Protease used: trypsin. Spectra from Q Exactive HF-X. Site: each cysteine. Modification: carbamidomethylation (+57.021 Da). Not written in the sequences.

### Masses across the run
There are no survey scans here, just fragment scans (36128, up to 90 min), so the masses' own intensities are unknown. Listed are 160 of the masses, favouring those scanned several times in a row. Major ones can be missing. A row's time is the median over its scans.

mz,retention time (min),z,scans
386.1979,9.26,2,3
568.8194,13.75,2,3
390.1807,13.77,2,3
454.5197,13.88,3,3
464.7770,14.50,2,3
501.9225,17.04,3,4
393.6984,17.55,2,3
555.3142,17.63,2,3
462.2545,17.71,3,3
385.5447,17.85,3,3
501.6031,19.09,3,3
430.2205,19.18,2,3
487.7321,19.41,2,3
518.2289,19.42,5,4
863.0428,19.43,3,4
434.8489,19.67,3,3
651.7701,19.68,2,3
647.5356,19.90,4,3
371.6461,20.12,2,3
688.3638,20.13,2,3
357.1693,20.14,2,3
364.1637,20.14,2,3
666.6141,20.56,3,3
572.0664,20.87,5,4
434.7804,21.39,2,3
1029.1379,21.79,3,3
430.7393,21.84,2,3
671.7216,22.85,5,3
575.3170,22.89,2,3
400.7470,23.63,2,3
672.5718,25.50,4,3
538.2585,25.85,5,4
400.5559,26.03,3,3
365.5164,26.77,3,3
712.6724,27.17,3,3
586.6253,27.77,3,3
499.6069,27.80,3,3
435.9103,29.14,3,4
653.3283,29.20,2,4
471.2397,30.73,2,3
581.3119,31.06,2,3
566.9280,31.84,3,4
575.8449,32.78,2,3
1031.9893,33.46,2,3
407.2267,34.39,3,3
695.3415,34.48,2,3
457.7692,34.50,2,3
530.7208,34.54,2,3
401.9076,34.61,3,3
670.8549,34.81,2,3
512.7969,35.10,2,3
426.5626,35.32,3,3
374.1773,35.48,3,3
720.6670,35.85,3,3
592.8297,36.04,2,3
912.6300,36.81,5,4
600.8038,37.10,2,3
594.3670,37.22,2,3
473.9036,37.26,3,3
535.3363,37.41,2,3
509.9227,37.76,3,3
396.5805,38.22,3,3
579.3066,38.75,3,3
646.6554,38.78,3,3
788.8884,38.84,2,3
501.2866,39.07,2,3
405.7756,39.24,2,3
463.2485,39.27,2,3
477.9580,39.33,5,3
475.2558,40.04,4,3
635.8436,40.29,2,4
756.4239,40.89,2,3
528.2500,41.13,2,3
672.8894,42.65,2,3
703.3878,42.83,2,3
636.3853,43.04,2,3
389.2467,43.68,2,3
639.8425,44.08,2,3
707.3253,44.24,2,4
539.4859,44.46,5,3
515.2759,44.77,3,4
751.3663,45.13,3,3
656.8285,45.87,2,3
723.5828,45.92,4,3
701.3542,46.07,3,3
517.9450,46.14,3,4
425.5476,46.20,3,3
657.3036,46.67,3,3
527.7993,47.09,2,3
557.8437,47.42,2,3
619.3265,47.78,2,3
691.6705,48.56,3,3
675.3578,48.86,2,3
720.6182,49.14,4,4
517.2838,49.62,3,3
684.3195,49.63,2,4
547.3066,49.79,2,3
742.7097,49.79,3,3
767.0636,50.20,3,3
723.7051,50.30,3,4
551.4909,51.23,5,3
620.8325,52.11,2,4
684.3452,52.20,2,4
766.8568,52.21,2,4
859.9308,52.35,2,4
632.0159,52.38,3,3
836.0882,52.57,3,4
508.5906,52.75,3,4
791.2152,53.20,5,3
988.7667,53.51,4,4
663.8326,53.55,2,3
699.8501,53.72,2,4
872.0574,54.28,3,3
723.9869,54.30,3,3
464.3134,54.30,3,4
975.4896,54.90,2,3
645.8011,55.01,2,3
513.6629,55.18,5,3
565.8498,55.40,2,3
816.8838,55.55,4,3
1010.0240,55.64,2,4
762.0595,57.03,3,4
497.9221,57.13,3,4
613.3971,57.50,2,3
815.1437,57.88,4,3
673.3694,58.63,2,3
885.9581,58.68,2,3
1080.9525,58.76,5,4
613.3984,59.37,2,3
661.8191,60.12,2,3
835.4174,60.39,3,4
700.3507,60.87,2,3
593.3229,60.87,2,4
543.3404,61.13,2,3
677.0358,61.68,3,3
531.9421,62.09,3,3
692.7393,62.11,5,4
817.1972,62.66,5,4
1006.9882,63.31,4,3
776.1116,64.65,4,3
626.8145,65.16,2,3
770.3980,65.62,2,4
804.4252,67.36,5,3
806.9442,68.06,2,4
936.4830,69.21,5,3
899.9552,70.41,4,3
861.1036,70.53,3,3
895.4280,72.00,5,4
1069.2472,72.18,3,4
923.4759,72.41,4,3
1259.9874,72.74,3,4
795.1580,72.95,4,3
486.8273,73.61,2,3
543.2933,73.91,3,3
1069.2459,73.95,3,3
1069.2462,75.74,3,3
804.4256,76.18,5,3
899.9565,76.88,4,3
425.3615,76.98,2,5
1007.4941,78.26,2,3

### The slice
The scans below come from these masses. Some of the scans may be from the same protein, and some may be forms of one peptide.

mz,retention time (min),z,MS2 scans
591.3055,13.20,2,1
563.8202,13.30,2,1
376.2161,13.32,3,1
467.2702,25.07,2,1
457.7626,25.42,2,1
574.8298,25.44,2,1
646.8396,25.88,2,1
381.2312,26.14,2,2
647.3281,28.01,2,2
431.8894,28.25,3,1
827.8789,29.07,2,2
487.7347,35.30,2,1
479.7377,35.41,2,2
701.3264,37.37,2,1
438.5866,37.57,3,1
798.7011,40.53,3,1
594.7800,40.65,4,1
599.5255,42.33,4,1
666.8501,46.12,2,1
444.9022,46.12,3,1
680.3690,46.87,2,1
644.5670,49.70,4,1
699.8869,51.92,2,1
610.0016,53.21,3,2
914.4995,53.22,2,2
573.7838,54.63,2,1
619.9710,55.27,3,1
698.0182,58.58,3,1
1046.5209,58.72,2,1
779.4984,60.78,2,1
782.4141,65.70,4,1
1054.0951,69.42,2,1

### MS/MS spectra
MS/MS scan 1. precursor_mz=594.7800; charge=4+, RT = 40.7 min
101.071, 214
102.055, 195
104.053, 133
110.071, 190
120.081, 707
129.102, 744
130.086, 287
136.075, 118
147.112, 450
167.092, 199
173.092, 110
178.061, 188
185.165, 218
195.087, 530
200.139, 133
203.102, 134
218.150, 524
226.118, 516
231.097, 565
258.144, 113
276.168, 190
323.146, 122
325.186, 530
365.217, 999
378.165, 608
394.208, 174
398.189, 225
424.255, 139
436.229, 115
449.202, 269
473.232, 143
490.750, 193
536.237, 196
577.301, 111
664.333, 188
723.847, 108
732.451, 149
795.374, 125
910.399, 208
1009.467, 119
Leading candidate: GHGAIND[-18.0106]LTFTEEVDMKEMEK (10%) or GHGAINDLT[-18.0106]FTEEVDMKEMEK (10%) or GHGAINDLTFT[-18.0106]EEVDMKEMEK (10%) or GHGAINDLTFTE[-18.0106]EVDMKEMEK (5%)
The fragments leave the site open.
Fragment matches, assuming the first: immonium E = 102.06 | immonium M = 104.05 | immonium H = 110.07 | immonium F = 120.08 | y1-H2O+ = 129.10 | y1-NH3+ = 130.09 | y1+ = 147.11 | a2+ = 167.09 | b2+ = 195.09 | y2-H2O+ = 258.14 | b4+ = 323.15 | internal-FTE = 378.17 | y6++ = 398.19 | b5+ = 436.23 | y4+ = 536.24 | y5+ = 664.33 | y6+ = 795.37 | y7+ = 910.40 | y8+ = 1009.47

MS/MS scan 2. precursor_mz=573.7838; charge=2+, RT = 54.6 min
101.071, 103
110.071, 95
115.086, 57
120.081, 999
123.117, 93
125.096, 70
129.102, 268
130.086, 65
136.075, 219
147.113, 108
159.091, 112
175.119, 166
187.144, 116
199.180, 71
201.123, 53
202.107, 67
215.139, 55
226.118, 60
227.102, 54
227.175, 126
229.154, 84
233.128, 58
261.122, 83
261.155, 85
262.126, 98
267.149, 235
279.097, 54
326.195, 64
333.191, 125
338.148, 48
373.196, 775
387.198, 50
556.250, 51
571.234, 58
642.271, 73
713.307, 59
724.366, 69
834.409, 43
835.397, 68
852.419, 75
Leading candidate: FFQYDIWK (99%)
Fragment matches: immonium Q = 101.07 | immonium F = 120.08 | y1-H2O+ = 129.10 | y1-NH3+ = 130.09 | immonium Y = 136.08 | y1+ = 147.11 | immonium W = 159.09 | a2+ = 267.15 | internal-YD = 279.10 | y2+ = 333.19 | y5+ = 724.37 | y6-H2O+ = 834.41 | y6-NH3+ = 835.40 | y6+ = 852.42

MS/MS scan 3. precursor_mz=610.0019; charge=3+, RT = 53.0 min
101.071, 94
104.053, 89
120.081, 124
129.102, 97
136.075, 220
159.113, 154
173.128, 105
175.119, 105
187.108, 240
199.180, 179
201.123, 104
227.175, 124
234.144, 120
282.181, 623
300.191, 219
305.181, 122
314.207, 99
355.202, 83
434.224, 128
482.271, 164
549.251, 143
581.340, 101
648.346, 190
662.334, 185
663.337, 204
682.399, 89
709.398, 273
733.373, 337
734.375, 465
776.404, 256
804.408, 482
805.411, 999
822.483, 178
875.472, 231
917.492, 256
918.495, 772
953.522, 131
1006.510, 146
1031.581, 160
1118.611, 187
Leading candidate: RVPEVQLMVQSSWLR (99%)
Fragment matches: immonium Q = 101.07 | immonium M = 104.05 | b2-NH3++ = 120.08 | y1+ = 175.12 | b6++ = 355.20 | b4+ = 482.27 | b5+ = 581.34 | y5+ = 648.35 | b6+ = 709.40 | y6+ = 776.40 | b7+ = 822.48 | y7+ = 875.47 | b8+ = 953.52 | y8+ = 1006.51
Another precursor seems to contribute: VSILAAIDEASK, 2+, precursor 608.84. Ions: b2+ = 187.11 | y2+ = 234.14 | b3+ = 300.19 | y3+ = 305.18 | y4+ = 434.22 | y5+ = 549.25 | y6+ = 662.33 | y7+ = 733.37 | y8+ = 804.41 | y9+ = 917.49

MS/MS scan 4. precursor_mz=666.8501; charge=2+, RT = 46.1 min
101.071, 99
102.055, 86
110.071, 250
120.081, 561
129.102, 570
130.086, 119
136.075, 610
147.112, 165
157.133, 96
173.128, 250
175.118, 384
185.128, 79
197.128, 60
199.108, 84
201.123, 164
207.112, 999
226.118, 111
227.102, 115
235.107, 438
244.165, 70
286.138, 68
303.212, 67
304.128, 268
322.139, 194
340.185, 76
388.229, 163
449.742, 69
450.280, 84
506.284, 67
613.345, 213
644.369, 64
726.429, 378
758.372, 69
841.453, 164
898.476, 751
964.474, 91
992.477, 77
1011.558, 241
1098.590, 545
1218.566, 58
Leading candidate: SFSLGDIYFKR (99%)
Fragment matches: immonium F = 120.08 | immonium Y = 136.08 | internal-SL-CO = 173.13 | y1+ = 175.12 | internal-SL = 201.12 | a2+ = 207.11 | b2+ = 235.11 | internal-LGD = 286.14 | y2+ = 303.21 | b3-H2O+ = 304.13 | b3+ = 322.14 | y7++ = 449.74 | y3+ = 450.28 | y8++ = 506.28 | y4+ = 613.35 | y5+ = 726.43 | y6+ = 841.45 | y7+ = 898.48 | y8+ = 1011.56 | y9+ = 1098.59

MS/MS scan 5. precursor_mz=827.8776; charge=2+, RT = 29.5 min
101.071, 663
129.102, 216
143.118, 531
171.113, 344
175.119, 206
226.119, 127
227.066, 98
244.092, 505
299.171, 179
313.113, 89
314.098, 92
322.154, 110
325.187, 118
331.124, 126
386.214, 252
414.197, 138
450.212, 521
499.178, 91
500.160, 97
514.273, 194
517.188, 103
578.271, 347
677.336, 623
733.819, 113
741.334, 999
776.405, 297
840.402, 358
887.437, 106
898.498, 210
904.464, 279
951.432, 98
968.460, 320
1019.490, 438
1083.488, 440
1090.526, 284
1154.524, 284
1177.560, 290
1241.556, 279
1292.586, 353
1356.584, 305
Leading candidate: GLQDSADQVYQGAM[+15.9949]R (99%)
Fragment matches: immonium Q = 101.07 | a2+ = 143.12 | b2+ = 171.11 | y1+ = 175.12 | internal-QD = 244.09 | b3+ = 299.17 | internal-QDS-H2O = 313.11 | y2+ = 322.15 | internal-QDS = 331.12 | y4-CH4SO+ = 386.21 | b4+ = 414.20 | y4+ = 450.21 | y5-CH4SO+ = 514.27 | y5+ = 578.27 | y6-CH4SO+ = 677.34 | y13-H2O++ = 733.82 | y6+ = 741.33 | y7-CH4SO+ = 776.41 | y7+ = 840.40 | y8-CH4SO+ = 904.46 | y8-NH3+ = 951.43 | y8+ = 968.46 | y9-CH4SO+ = 1019.49 | y9+ = 1083.49 | y10-CH4SO+ = 1090.53 | y10+ = 1154.52 | y11-CH4SO+ = 1177.56 | y11+ = 1241.56 | y12-CH4SO+ = 1292.59 | y12+ = 1356.58

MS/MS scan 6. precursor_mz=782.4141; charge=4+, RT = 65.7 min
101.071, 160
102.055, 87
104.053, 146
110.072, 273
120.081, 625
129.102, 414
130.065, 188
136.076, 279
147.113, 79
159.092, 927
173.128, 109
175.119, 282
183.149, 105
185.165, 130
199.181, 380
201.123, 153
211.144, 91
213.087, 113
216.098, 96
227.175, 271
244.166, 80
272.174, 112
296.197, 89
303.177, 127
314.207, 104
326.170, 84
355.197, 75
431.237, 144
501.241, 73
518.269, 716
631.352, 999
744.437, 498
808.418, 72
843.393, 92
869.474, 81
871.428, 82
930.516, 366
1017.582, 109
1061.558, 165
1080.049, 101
Leading candidate: ILSLAQDQVGGSPEKLQETAMWLLSQQR (90%)
Fragment matches: immonium Q = 101.07 | immonium E = 102.06 | immonium M = 104.05 | immonium W = 159.09 | internal-LS-CO = 173.13 | y1+ = 175.12 | a2+ = 199.18 | internal-LS = 201.12 | internal-SQ = 216.10 | b2+ = 227.18 | b3-H2O+ = 296.20 | y2+ = 303.18 | b3+ = 314.21 | internal-PEK = 355.20 | y3+ = 431.24 | y4-NH3+ = 501.24 | y4+ = 518.27 | y5+ = 631.35 | y6+ = 744.44 | b8+ = 869.47 | y7+ = 930.52 | y8+ = 1061.56 | y19++ = 1080.05

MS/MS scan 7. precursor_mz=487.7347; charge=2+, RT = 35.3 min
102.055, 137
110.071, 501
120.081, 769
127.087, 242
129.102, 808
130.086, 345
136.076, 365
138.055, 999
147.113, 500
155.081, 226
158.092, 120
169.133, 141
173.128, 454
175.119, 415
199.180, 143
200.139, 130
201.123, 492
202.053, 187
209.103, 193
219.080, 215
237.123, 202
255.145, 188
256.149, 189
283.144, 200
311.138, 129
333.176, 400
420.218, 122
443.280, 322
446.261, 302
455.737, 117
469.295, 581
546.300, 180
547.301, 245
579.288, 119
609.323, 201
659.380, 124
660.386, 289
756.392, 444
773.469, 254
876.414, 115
Leading candidate: AM[+15.9949]FYIGEK (99%)
Fragment matches: immonium E = 102.06 | immonium F = 120.08 | y1-H2O+ = 129.10 | y1-NH3+ = 130.09 | immonium Y = 136.08 | y1+ = 147.11 | b2-CH4SO+ = 155.08 | b2+ = 219.08 | y3+ = 333.18 | y4+ = 446.26 | precursor-CH4SO++ = 455.74 | y5+ = 609.32 | y6+ = 756.39

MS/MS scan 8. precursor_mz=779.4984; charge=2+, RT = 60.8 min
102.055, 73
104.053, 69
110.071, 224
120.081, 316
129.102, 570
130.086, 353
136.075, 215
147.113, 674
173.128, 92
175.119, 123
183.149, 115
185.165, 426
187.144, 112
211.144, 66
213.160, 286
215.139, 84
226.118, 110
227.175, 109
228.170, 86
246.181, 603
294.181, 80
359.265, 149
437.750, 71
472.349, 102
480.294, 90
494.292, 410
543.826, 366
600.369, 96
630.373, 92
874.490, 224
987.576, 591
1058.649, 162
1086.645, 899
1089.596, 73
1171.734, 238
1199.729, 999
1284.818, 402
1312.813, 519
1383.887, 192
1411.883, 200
Leading candidate: IVFNRPFLVLIVK (99%)
Fragment matches: immonium F = 120.08 | y1-H2O+ = 129.10 | y1-NH3+ = 130.09 | y1+ = 147.11 | a2+ = 185.17 | b2+ = 213.16 | internal-LI = 227.18 | y2-H2O+ = 228.17 | y2+ = 246.18 | y3+ = 359.27 | b7++ = 437.75 | y4+ = 472.35 | b8++ = 494.29 | b9++ = 543.83 | b10++ = 600.37 | b5+ = 630.37 | b7+ = 874.49 | b8+ = 987.58 | a9+ = 1058.65 | b9+ = 1086.65 | a10+ = 1171.73 | b10+ = 1199.73 | a11+ = 1284.82 | b11+ = 1312.81 | a12+ = 1383.89 | b12+ = 1411.88

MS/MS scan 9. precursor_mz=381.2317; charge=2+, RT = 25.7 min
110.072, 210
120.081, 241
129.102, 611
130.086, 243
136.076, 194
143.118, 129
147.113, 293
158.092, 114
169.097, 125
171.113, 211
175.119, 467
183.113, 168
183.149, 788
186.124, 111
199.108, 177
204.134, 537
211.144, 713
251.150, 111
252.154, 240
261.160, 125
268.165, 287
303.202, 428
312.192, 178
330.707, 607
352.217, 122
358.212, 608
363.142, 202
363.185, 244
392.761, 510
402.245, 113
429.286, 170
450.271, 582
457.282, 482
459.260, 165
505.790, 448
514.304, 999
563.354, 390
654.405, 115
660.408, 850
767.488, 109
Leading candidate: TPLGVFK (95%)
Fragment matches: immonium F = 120.08 | y1-H2O+ = 129.10 | y1-NH3+ = 130.09 | y1+ = 147.11 | a2+ = 171.11 | b2+ = 199.11 | internal-PLG = 268.17 | b3+ = 312.19 | y6++ = 330.71 | y4+ = 450.27 | internal-PLGVF = 514.30 | y5+ = 563.35 | y6+ = 660.41

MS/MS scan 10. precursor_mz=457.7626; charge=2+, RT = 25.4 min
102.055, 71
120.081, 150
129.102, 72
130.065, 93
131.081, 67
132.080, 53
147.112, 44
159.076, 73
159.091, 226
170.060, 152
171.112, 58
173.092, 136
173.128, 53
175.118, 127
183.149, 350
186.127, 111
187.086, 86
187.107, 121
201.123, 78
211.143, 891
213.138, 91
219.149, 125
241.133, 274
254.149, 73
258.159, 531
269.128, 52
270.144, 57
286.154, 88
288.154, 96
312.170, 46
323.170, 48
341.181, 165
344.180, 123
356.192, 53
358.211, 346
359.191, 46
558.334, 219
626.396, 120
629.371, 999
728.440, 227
Leading candidate: WVAGGAVVR (99%)
Fragment matches: immonium W = 159.09 | y1+ = 175.12 | a2+ = 258.16 | b2+ = 286.15 | y6+ = 558.33 | y7+ = 629.37 | y8+ = 728.44

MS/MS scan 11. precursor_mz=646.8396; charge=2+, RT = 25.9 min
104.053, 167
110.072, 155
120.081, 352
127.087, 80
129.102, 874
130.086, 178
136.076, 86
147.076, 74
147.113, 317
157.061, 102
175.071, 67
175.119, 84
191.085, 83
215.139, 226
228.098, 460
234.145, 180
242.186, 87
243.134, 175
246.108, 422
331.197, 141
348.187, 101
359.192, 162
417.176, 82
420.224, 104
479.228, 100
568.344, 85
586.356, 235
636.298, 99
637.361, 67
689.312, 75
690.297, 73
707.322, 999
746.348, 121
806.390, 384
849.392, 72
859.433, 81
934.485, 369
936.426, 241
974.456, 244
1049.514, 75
Leading candidate: SSAIKVPMMNSK (99%)
Fragment matches: immonium M = 104.05 | y1-H2O+ = 129.10 | y1-NH3+ = 130.09 | a2+ = 147.08 | y1+ = 147.11 | b2-H2O+ = 157.06 | b2+ = 175.07 | b3-H2O+ = 228.10 | y2+ = 234.15 | internal-IK = 242.19 | b3+ = 246.11 | a4+ = 331.20 | y3+ = 348.19 | b4+ = 359.19 | y4+ = 479.23 | b6-H2O+ = 568.34 | b6+ = 586.36 | y6-H2O+ = 689.31 | y6-NH3+ = 690.30 | y6+ = 707.32 | y7+ = 806.39 | y8+ = 934.49

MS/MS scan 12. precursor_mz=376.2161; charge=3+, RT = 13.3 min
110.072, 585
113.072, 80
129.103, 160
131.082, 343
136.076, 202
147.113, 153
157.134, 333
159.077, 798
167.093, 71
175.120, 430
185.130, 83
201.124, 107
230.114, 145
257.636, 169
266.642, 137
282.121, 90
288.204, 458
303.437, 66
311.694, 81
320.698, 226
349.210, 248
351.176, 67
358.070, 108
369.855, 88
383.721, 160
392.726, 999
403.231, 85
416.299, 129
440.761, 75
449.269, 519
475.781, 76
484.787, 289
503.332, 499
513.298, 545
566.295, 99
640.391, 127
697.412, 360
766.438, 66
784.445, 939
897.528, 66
Leading candidate: TGAISGHSLKR (99%)
Fragment matches: immonium H = 110.07 | a2+ = 131.08 | internal-AI-CO = 157.13 | b2+ = 159.08 | y1+ = 175.12 | internal-AI = 185.13 | internal-IS = 201.12 | b3+ = 230.11 | internal-SGH = 282.12 | y5-H2O++ = 311.69 | y5++ = 320.70 | y6++ = 349.21 | y7-H2O++ = 383.72 | y7++ = 392.73 | y3+ = 416.30 | y8++ = 449.27 | y9-H2O++ = 475.78 | y9++ = 484.79 | y4+ = 503.33 | y10++ = 513.30 | y5+ = 640.39 | y6+ = 697.41 | y7-H2O+ = 766.44 | y7+ = 784.45 | y8+ = 897.53

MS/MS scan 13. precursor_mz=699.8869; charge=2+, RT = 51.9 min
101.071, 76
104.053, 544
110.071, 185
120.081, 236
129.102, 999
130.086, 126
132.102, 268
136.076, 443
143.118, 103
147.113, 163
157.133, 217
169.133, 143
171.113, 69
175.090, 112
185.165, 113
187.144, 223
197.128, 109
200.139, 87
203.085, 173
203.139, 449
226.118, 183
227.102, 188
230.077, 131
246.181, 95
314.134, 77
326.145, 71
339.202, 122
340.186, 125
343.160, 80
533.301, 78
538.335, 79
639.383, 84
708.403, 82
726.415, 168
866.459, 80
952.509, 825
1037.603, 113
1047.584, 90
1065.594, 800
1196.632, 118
Leading candidate: KAPQLTSPELMAL (99%)
Fragment matches: immonium Q = 101.07 | immonium M = 104.05 | y1+ = 132.10 | internal-MA-CO = 175.09 | b2+ = 200.14 | internal-MA = 203.09 | y2+ = 203.14 | internal-PQ = 226.12 | internal-PE = 227.10 | internal-SPE = 314.13 | internal-PQL = 339.20 | internal-PEL = 340.19 | b10++ = 533.30 | b5+ = 538.34 | b6+ = 639.38 | b7-H2O+ = 708.40 | b7+ = 726.42 | b9+ = 952.51 | a10+ = 1037.60 | b10-H2O+ = 1047.58 | b10+ = 1065.59 | b11+ = 1196.63

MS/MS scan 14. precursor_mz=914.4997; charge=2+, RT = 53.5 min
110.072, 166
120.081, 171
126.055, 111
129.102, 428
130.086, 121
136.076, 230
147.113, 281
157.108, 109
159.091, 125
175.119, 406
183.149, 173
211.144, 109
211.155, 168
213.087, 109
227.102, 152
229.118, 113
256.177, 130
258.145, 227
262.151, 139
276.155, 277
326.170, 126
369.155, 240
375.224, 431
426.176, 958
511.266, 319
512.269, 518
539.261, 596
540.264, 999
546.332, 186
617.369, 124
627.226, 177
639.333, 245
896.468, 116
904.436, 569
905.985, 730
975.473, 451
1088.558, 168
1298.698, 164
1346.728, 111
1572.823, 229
Leading candidate: RVPEVQLMVQSSWLR (60%)
Fragment matches: y1-H2O+ = 157.11 | immonium W = 159.09 | y1+ = 175.12 | b2+ = 256.18 | precursor-NH3++ = 905.99 | y11+ = 1346.73 | y13+ = 1572.82

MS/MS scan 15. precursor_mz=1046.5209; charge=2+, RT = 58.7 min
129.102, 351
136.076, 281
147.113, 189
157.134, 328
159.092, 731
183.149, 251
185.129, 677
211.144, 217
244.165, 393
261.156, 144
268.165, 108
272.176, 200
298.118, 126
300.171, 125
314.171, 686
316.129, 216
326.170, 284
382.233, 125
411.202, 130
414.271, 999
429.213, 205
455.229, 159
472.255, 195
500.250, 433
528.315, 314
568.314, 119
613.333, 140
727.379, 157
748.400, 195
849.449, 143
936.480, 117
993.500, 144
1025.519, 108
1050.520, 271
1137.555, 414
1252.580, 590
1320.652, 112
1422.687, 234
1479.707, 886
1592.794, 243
Leading candidate: ALEWLGGIDSGGSTGYNPGLK (99%)
Fragment matches: y1-H2O+ = 129.10 | immonium Y = 136.08 | y1+ = 147.11 | a2+ = 157.13 | immonium W = 159.09 | b2+ = 185.13 | internal-PGL = 268.17 | internal-WL-CO = 272.18 | internal-EW-H2O = 298.12 | internal-WL = 300.17 | b3+ = 314.17 | internal-EW = 316.13 | internal-LEW-H2O = 411.20 | y4+ = 414.27 | internal-LEW = 429.21 | a4+ = 472.26 | b4+ = 500.25 | y5+ = 528.32 | b5+ = 613.33 | b7+ = 727.38 | y7+ = 748.40 | y8+ = 849.45 | y9+ = 936.48 | y10+ = 993.50 | y11+ = 1050.52 | y12+ = 1137.56 | y13+ = 1252.58 | y15+ = 1422.69 | y16+ = 1479.71 | y17+ = 1592.79

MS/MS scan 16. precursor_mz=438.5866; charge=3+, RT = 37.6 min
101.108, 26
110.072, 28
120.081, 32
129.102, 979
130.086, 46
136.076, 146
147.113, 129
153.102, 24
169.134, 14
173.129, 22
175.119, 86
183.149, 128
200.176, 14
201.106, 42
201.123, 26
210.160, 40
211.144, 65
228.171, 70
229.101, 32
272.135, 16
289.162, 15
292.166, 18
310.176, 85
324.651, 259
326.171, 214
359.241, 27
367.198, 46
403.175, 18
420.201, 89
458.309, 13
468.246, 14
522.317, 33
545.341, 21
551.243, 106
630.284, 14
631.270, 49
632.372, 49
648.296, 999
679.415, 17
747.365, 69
Leading candidate: VTVDAPVSSVALR (90%)
Fragment matches: a2+ = 173.13 | y1+ = 175.12 | b2+ = 201.12 | y3+ = 359.24 | y4+ = 458.31 | b5-H2O+ = 468.25 | y5+ = 545.34 | y6+ = 632.37

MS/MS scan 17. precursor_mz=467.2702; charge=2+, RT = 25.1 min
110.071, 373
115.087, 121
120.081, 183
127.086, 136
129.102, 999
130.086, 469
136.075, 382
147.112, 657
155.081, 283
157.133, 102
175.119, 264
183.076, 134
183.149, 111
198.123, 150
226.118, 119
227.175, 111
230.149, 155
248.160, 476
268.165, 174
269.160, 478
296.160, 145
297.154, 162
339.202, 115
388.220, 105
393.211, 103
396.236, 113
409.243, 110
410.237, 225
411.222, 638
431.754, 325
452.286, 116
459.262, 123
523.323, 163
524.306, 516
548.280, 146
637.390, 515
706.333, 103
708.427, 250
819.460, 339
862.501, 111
Leading candidate: AAT[-18.0106]ALIYTK (90%)
Fragment matches: a2+ = 115.09 | internal-AT[-18.0106]-CO = 127.09 | y1-H2O+ = 129.10 | y1-NH3+ = 130.09 | immonium Y = 136.08 | y1+ = 147.11 | internal-AT[-18.0106] = 155.08 | a3+ = 198.12 | b3+ = 226.12 | internal-LI = 227.18 | y2-H2O+ = 230.15 | y2+ = 248.16 | internal-T[-18.0106]AL = 268.17 | a4+ = 269.16 | b4+ = 297.15 | internal-AT[-18.0106]AL = 339.20 | y3-H2O+ = 393.21 | y7++ = 396.24 | b5+ = 410.24 | y3+ = 411.22 | y8++ = 431.75 | b6+ = 523.32 | y4+ = 524.31 | y5+ = 637.39 | y6+ = 708.43 | y8+ = 862.50

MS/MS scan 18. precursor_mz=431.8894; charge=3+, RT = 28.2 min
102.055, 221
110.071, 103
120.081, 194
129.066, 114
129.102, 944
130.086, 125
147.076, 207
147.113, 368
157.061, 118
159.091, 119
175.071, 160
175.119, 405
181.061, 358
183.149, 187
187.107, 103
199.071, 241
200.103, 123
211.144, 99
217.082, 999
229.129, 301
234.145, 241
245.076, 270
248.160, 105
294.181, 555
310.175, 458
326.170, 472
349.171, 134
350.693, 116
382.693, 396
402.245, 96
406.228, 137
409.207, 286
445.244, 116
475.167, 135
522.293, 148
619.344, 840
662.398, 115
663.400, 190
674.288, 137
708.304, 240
Compared with scan 11, the neutral mass is about 0.98 Da heavier. The peaks in common include scan 11's b2+, y1+ and y2+. Moved by the same mass: scan 11's y3+ to 349.17, y6+ to 708.30.
Leading candidate: SSAIKVPMMN[+0.9840]SK (90%)
Fragment matches: y1-H2O+ = 129.10 | y1-NH3+ = 130.09 | a2+ = 147.08 | y1+ = 147.11 | b2-H2O+ = 157.06 | b2+ = 175.07 | y2+ = 234.15 | y3+ = 349.17 | y6+ = 708.30

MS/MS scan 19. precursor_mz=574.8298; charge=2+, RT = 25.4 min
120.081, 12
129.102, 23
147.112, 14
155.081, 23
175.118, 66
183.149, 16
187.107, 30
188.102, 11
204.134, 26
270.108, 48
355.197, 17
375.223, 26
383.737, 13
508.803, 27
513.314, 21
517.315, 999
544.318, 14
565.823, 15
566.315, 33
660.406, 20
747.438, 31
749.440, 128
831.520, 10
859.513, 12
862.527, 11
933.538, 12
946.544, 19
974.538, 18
Leading candidate: DGPLPRPQLR (99%)
Fragment matches: internal-GP = 155.08 | y1+ = 175.12 | b3+ = 270.11 | y6-NH3++ = 375.22 | y6++ = 383.74 | y9-NH3++ = 508.80 | y4+ = 513.31 | y9++ = 517.32 | precursor-H2O++ = 565.82 | precursor-NH3++ = 566.32 | y6-NH3+ = 749.44 | y7-NH3+ = 862.53 | a9+ = 946.54 | b9+ = 974.54

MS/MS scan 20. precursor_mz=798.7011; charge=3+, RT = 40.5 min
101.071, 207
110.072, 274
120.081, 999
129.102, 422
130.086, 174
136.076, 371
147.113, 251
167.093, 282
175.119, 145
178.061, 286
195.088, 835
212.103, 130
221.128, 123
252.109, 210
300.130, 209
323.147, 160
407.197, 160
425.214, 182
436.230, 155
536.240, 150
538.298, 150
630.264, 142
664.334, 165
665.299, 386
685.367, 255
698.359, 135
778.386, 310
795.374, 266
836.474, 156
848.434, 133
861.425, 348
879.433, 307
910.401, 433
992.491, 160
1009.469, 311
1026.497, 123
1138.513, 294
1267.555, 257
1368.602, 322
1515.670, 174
Leading candidate: GHGAINDLTFTEEVDMKEMEK (99%)
Fragment matches: immonium H = 110.07 | immonium F = 120.08 | y1-H2O+ = 129.10 | y1-NH3+ = 130.09 | y1+ = 147.11 | a2+ = 167.09 | b2+ = 195.09 | b3+ = 252.11 | b4+ = 323.15 | y3+ = 407.20 | b5+ = 436.23 | y4+ = 536.24 | y5+ = 664.33 | b7+ = 665.30 | b8+ = 778.39 | y6+ = 795.37 | b9-H2O+ = 861.43 | b9+ = 879.43 | y7+ = 910.40 | y8+ = 1009.47 | b10+ = 1026.50 | y9+ = 1138.51 | y10+ = 1267.56 | y11+ = 1368.60 | y12+ = 1515.67

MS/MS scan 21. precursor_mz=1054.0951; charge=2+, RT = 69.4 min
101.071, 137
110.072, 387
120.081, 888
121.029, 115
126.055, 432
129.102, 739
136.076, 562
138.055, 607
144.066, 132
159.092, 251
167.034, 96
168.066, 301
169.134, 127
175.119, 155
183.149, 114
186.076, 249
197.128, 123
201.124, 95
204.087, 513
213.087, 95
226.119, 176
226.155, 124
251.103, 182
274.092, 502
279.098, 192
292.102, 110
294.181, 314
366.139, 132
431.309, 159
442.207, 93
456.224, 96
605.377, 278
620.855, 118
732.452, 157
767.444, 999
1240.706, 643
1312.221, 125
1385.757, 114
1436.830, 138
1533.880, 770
Leading candidate: VSWSLPPVPGPLVGDGFLLR with an M+1 precursor (90%)
Fragment matches: immonium F = 120.08 | immonium W = 159.09 | y1+ = 175.12 | internal-PPV = 294.18 | b4-H2O+ = 442.21 | y5+ = 605.38 | y12++ = 620.86 | y15++ = 767.44 | y12+ = 1240.71 | y14+ = 1436.83 | y15+ = 1533.88

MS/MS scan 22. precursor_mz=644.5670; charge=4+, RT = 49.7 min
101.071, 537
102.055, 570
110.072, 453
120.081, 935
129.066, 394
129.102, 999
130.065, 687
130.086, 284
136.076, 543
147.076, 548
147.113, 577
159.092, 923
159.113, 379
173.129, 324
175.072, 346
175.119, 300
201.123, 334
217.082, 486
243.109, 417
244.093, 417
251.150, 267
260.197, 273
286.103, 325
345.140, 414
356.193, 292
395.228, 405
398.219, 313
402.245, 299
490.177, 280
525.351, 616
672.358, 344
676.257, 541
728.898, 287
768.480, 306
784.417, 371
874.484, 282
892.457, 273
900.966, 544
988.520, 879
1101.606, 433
Leading candidate: SSEADWVTDQLNQINYADHKLK (99%)
Fragment matches: immonium Q = 101.07 | immonium E = 102.06 | immonium H = 110.07 | y1-H2O+ = 129.10 | y1-NH3+ = 130.09 | immonium Y = 136.08 | a2+ = 147.08 | y1+ = 147.11 | immonium W = 159.09 | internal-VT-CO = 173.13 | b2+ = 175.07 | internal-VT = 201.12 | internal-SE = 217.08 | internal-NQ = 243.11 | internal-DQ = 244.09 | y2+ = 260.20 | b3-H2O+ = 286.10 | internal-TDQ = 345.14 | internal-QLN = 356.19 | b5+ = 490.18 | y4+ = 525.35 | y11++ = 672.36 | b6+ = 676.26 | y12++ = 728.90 | y13-NH3++ = 784.42 | y7+ = 874.48 | y15-NH3++ = 892.46 | y15++ = 900.97 | y8+ = 988.52 | y9+ = 1101.61

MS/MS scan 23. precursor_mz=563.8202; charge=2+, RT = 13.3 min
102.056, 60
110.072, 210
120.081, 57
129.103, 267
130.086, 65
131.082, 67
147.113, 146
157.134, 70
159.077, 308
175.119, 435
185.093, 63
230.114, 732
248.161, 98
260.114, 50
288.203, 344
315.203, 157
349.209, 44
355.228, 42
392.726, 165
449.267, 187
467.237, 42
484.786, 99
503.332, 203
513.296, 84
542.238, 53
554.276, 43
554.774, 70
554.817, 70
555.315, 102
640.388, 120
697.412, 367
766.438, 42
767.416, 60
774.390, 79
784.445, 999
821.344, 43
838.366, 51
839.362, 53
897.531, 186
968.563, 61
The same neutral mass as scan 12, at another charge and at about the same time. The peaks in common include that scan's y6+, y6++, y7+, y7++, y8+, y8++, y9++ and y10++.
Leading candidate: TGAISGHSLKR (99%)
Fragment matches: immonium H = 110.07 | a2+ = 131.08 | b2+ = 159.08 | y1+ = 175.12 | b3+ = 230.11 | y6++ = 349.21 | y7++ = 392.73 | y8++ = 449.27 | y9++ = 484.79 | y4+ = 503.33 | y10++ = 513.30 | precursor-H2O++ = 554.82 | y5+ = 640.39 | y6+ = 697.41 | y7-H2O+ = 766.44 | y7-NH3+ = 767.42 | y7+ = 784.45 | y8+ = 897.53 | y9+ = 968.56

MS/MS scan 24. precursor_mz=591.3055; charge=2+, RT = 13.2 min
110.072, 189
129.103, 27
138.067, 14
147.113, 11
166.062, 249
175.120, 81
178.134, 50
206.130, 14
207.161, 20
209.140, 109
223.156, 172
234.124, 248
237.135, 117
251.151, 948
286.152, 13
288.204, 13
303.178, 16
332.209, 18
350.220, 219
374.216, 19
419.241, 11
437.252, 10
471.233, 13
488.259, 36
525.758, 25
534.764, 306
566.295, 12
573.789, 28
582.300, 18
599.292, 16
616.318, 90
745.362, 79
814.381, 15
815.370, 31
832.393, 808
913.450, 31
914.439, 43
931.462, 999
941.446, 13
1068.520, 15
Leading candidate: LHVSEQNAQR (99%)
Fragment matches: immonium H = 110.07 | y1+ = 175.12 | internal-HV-CO = 209.14 | a2+ = 223.16 | internal-HV = 237.14 | b2+ = 251.15 | y2-NH3+ = 286.15 | y2+ = 303.18 | b3-H2O+ = 332.21 | b3+ = 350.22 | y3+ = 374.22 | b4-H2O+ = 419.24 | b4+ = 437.25 | y4-NH3+ = 471.23 | y4+ = 488.26 | y9-H2O++ = 525.76 | y9++ = 534.76 | b5+ = 566.30 | precursor-H2O++ = 582.30 | y5-NH3+ = 599.29 | y5+ = 616.32 | y6+ = 745.36 | y7-H2O+ = 814.38 | y7-NH3+ = 815.37 | y7+ = 832.39 | y8-H2O+ = 913.45 | y8-NH3+ = 914.44 | y8+ = 931.46 | y9+ = 1068.52

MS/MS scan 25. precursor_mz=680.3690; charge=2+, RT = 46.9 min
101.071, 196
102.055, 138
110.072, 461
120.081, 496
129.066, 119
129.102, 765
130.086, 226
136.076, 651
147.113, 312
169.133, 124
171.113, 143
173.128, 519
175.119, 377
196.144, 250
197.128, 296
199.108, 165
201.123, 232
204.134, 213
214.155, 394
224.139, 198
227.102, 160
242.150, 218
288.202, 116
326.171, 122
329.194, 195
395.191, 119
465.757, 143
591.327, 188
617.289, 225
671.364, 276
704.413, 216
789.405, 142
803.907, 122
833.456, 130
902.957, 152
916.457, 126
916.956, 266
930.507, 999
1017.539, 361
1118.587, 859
Leading candidate: QLTSPELMALTR (98%)
Fragment matches: a1+ = 101.07 | immonium E = 102.06 | y1+ = 175.12 | internal-PE-CO = 199.11 | a2+ = 214.16 | b2-H2O+ = 224.14 | internal-PE = 227.10 | b2+ = 242.15 | b3-NH3+ = 326.17 | y8++ = 465.76 | y5+ = 591.33 | precursor-H2O++ = 671.36 | y6+ = 704.41 | y7+ = 833.46 | y8+ = 930.51 | y9+ = 1017.54 | y10+ = 1118.59

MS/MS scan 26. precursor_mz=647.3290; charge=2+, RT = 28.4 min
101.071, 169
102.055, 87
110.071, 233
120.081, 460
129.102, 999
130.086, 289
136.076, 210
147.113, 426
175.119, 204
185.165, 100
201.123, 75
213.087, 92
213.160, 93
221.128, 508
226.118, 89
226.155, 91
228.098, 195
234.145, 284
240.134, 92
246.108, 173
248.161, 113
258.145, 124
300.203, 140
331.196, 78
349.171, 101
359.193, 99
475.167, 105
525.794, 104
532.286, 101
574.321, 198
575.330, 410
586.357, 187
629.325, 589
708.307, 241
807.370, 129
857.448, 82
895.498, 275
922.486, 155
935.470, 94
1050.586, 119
The same neutral mass as scan 18, in a different charge state and at about the same time. Shared peaks include scan 18's y1+, y2+, y3+ and y6+.
Leading candidate: SSAIKVPMMN[+0.9840]SK (98%)
Fragment matches: y1-H2O+ = 129.10 | y1-NH3+ = 130.09 | y1+ = 147.11 | b3-H2O+ = 228.10 | y2+ = 234.15 | b3+ = 246.11 | a4+ = 331.20 | y3+ = 349.17 | b4+ = 359.19 | internal-PMMN[+0.9840] = 475.17 | b6+ = 586.36 | y6+ = 708.31 | y7+ = 807.37 | y8+ = 935.47

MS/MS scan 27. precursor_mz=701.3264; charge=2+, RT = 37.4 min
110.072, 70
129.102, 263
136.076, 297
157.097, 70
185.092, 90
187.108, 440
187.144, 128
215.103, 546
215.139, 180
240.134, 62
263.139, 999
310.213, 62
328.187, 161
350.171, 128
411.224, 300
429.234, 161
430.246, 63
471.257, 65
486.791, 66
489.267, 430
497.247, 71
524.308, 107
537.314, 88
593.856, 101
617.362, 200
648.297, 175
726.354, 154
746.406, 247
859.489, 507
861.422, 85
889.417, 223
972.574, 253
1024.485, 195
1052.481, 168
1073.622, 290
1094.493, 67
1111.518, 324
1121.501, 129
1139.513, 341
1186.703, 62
Leading candidate: RPQDTQYYSPF (99%)
Fragment matches: immonium Y = 136.08 | y2+ = 263.14 | y3+ = 350.17 | b4+ = 497.25 | b6+ = 726.35 | a7+ = 861.42 | b7+ = 889.42 | a8+ = 1024.49 | b8+ = 1052.48 | a9+ = 1111.52 | b9-H2O+ = 1121.50 | b9+ = 1139.51

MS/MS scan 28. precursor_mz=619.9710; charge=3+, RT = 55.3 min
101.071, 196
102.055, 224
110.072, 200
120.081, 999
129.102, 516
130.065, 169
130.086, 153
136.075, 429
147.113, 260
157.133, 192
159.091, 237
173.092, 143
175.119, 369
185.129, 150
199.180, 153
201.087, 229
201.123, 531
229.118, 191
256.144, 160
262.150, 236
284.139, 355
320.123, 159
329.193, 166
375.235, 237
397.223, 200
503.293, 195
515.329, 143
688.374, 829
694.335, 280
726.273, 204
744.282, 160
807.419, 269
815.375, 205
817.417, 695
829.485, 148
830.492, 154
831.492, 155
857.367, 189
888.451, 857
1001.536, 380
Leading candidate: EEDSPWLLAEGQQLSR (99%)
Fragment matches: immonium Q = 101.07 | a1+ = 102.06 | internal-LA-CO = 157.13 | immonium W = 159.09 | internal-AE-CO = 173.09 | y1+ = 175.12 | internal-LA = 185.13 | internal-AE = 201.09 | internal-LS = 201.12 | internal-PW-CO = 256.14 | y2+ = 262.15 | internal-PW = 284.14 | y3+ = 375.24 | internal-PWL = 397.22 | y4+ = 503.29 | y6+ = 688.37 | b6-H2O+ = 726.27 | b6+ = 744.28 | y7+ = 817.42 | b7+ = 857.37 | y8+ = 888.45 | y9+ = 1001.54

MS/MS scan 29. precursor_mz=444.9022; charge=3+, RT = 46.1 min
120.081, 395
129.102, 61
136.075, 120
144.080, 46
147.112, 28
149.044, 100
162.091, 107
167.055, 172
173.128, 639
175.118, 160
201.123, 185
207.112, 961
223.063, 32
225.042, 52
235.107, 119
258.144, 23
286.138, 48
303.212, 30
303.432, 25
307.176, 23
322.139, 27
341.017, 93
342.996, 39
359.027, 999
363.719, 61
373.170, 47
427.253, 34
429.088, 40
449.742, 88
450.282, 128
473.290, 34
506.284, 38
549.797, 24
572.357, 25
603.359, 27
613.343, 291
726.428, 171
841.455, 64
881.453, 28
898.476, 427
Same neutral mass as scan 4, at another charge and at about the same time. The peaks in common include that scan's y2+, y3+, y4+, y5+, y6+, y7+, y7++ and y8++.
Leading candidate: SFSLGDIYFKR (99%)
Fragment matches: immonium F = 120.08 | immonium Y = 136.08 | internal-SL-CO = 173.13 | y1+ = 175.12 | internal-SL = 201.12 | a2+ = 207.11 | b2+ = 235.11 | internal-SLG = 258.14 | internal-LGD = 286.14 | y2+ = 303.21 | y4++ = 307.18 | b3+ = 322.14 | y5++ = 363.72 | internal-SLGD = 373.17 | y7++ = 449.74 | y3+ = 450.28 | y8++ = 506.28 | y9++ = 549.80 | y4+ = 613.34 | y5+ = 726.43 | y6+ = 841.46 | y7-NH3+ = 881.45 | y7+ = 898.48

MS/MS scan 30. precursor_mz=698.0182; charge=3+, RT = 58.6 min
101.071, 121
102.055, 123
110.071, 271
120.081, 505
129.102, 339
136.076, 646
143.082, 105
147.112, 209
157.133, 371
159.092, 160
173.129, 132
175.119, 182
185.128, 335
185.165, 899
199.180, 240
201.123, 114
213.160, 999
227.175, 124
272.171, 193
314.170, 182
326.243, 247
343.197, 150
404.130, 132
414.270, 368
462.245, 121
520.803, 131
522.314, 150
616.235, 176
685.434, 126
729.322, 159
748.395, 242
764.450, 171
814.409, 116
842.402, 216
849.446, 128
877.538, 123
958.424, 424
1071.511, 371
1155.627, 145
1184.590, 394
The same neutral mass as scan 15, at another charge and at about the same time. The peaks in common include that scan's b2+, b3+, y1+, y4+, y7+ and y8+.
Leading candidate: ALEWLGGIDSGGSTGYNPGLK (90%)
Fragment matches: immonium E = 102.06 | y1-H2O+ = 129.10 | immonium Y = 136.08 | y1+ = 147.11 | a2+ = 157.13 | immonium W = 159.09 | b2+ = 185.13 | b3+ = 314.17 | y4+ = 414.27 | y7+ = 748.40 | y8+ = 849.45

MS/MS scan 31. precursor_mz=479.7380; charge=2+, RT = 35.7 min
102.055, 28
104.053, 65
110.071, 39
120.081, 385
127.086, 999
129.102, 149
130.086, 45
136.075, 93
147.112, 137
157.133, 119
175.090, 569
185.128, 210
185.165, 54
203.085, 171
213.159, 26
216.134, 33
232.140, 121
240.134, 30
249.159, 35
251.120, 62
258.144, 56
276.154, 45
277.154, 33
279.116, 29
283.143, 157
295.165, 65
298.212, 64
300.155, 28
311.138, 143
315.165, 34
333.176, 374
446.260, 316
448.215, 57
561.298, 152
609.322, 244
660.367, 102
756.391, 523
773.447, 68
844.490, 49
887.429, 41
Against scan 7, this peptide measures about 15.99 Da lighter. Shared peaks include scan 7's y1+, y3+, y4+, y5+ and y6+. Shifted by that mass: that scan's b2+ to 203.09.
Leading candidate: AMFYIGEK (99%)
Fragment matches: immonium E = 102.06 | immonium M = 104.05 | immonium F = 120.08 | y1-H2O+ = 129.10 | y1-NH3+ = 130.09 | immonium Y = 136.08 | y1+ = 147.11 | a2+ = 175.09 | b2+ = 203.09 | internal-YI-CO = 249.16 | internal-MF-CO = 251.12 | y2-H2O+ = 258.14 | y2+ = 276.15 | internal-YI = 277.15 | internal-MF = 279.12 | internal-FY-CO = 283.14 | internal-IGE = 300.16 | internal-FY = 311.14 | y3-H2O+ = 315.17 | y3+ = 333.18 | y4+ = 446.26 | y5+ = 609.32 | y6+ = 756.39 | y7+ = 887.43
Another precursor seems to contribute: IALVITDGR, 2+, precursor 479.29. Ions: b2+ = 185.13 | y2+ = 232.14 | b3+ = 298.21 | y4+ = 448.22 | y5+ = 561.30 | y6+ = 660.37 | y7+ = 773.45 | y8+ = 844.49

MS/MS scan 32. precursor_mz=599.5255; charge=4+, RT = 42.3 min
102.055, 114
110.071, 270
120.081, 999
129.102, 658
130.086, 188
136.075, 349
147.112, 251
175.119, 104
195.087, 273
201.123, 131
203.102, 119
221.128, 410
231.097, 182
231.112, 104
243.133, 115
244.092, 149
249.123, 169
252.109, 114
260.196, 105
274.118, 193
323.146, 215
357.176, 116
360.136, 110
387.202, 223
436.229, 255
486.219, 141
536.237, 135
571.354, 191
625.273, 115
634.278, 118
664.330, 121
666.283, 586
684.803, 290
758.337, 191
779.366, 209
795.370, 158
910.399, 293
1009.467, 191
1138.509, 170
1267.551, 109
Relative to scan 20, this peptide measures about 0.99 Da heavier. Shared peaks include scan 20's y1+, y4+, y5+, y6+, y7+, y8+, y9+ and y10+. Shifted by that mass: that scan's b7+ to 666.28, b8+ to 779.37.
Leading candidate: GHGAIN[+0.9840]DLTFTEEVDMKEMEK (95%)
Fragment matches: immonium E = 102.06 | immonium H = 110.07 | immonium F = 120.08 | y1-H2O+ = 129.10 | y1-NH3+ = 130.09 | y1+ = 147.11 | b2+ = 195.09 | internal-TE-CO = 203.10 | internal-TF-CO = 221.13 | internal-TE = 231.10 | internal-TF-H2O = 231.11 | internal-TF = 249.12 | b3+ = 252.11 | b4+ = 323.15 | internal-GAIN[+0.9840] = 357.18 | b5+ = 436.23 | y4+ = 536.24 | y10-H2O++ = 625.27 | y10++ = 634.28 | y5+ = 664.33 | b7+ = 666.28 | y11++ = 684.80 | y12++ = 758.34 | b8+ = 779.37 | y6+ = 795.37 | y7+ = 910.40 | y8+ = 1009.47 | y9+ = 1138.51 | y10+ = 1267.55

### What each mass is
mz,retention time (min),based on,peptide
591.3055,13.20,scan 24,LHVSEQNAQR
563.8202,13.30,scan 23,TGAISGHSLKR
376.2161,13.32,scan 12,TGAISGHSLKR
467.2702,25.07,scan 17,AAT[-18.0106]ALIYTK
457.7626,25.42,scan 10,WVAGGAVVR
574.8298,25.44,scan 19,DGPLPRPQLR
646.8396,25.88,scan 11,SSAIKVPMMNSK
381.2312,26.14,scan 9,TPLGVFK
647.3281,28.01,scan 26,SSAIKVPMMN[+0.9840]SK
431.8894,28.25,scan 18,SSAIKVPMMN[+0.9840]SK
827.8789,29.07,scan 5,GLQDSADQVYQGAM[+15.9949]R
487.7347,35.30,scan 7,AM[+15.9949]FYIGEK
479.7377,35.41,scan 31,AMFYIGEK
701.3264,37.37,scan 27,RPQDTQYYSPF
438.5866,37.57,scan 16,VTVDAPVSSVALR
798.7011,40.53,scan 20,GHGAINDLTFTEEVDMKEMEK
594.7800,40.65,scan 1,GHGAIND[-18.0106]LTFTEEVDMKEMEK (only a guess)
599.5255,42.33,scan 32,GHGAIN[+0.9840]DLTFTEEVDMKEMEK
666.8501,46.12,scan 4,SFSLGDIYFKR
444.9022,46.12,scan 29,SFSLGDIYFKR
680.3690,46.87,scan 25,QLTSPELMALTR
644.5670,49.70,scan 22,SSEADWVTDQLNQINYADHKLK
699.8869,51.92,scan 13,KAPQLTSPELMAL
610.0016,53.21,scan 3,RVPEVQLMVQSSWLR
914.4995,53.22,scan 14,RVPEVQLMVQSSWLR (uncertain)
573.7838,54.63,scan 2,FFQYDIWK
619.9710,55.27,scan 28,EEDSPWLLAEGQQLSR
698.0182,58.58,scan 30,ALEWLGGIDSGGSTGYNPGLK
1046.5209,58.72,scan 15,ALEWLGGIDSGGSTGYNPGLK
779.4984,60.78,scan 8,IVFNRPFLVLIVK
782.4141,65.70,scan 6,ILSLAQDQVGGSPEKLQETAMWLLSQQR
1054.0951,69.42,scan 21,VSWSLPPVPGPLVGDGFLLR with an M+1 precursor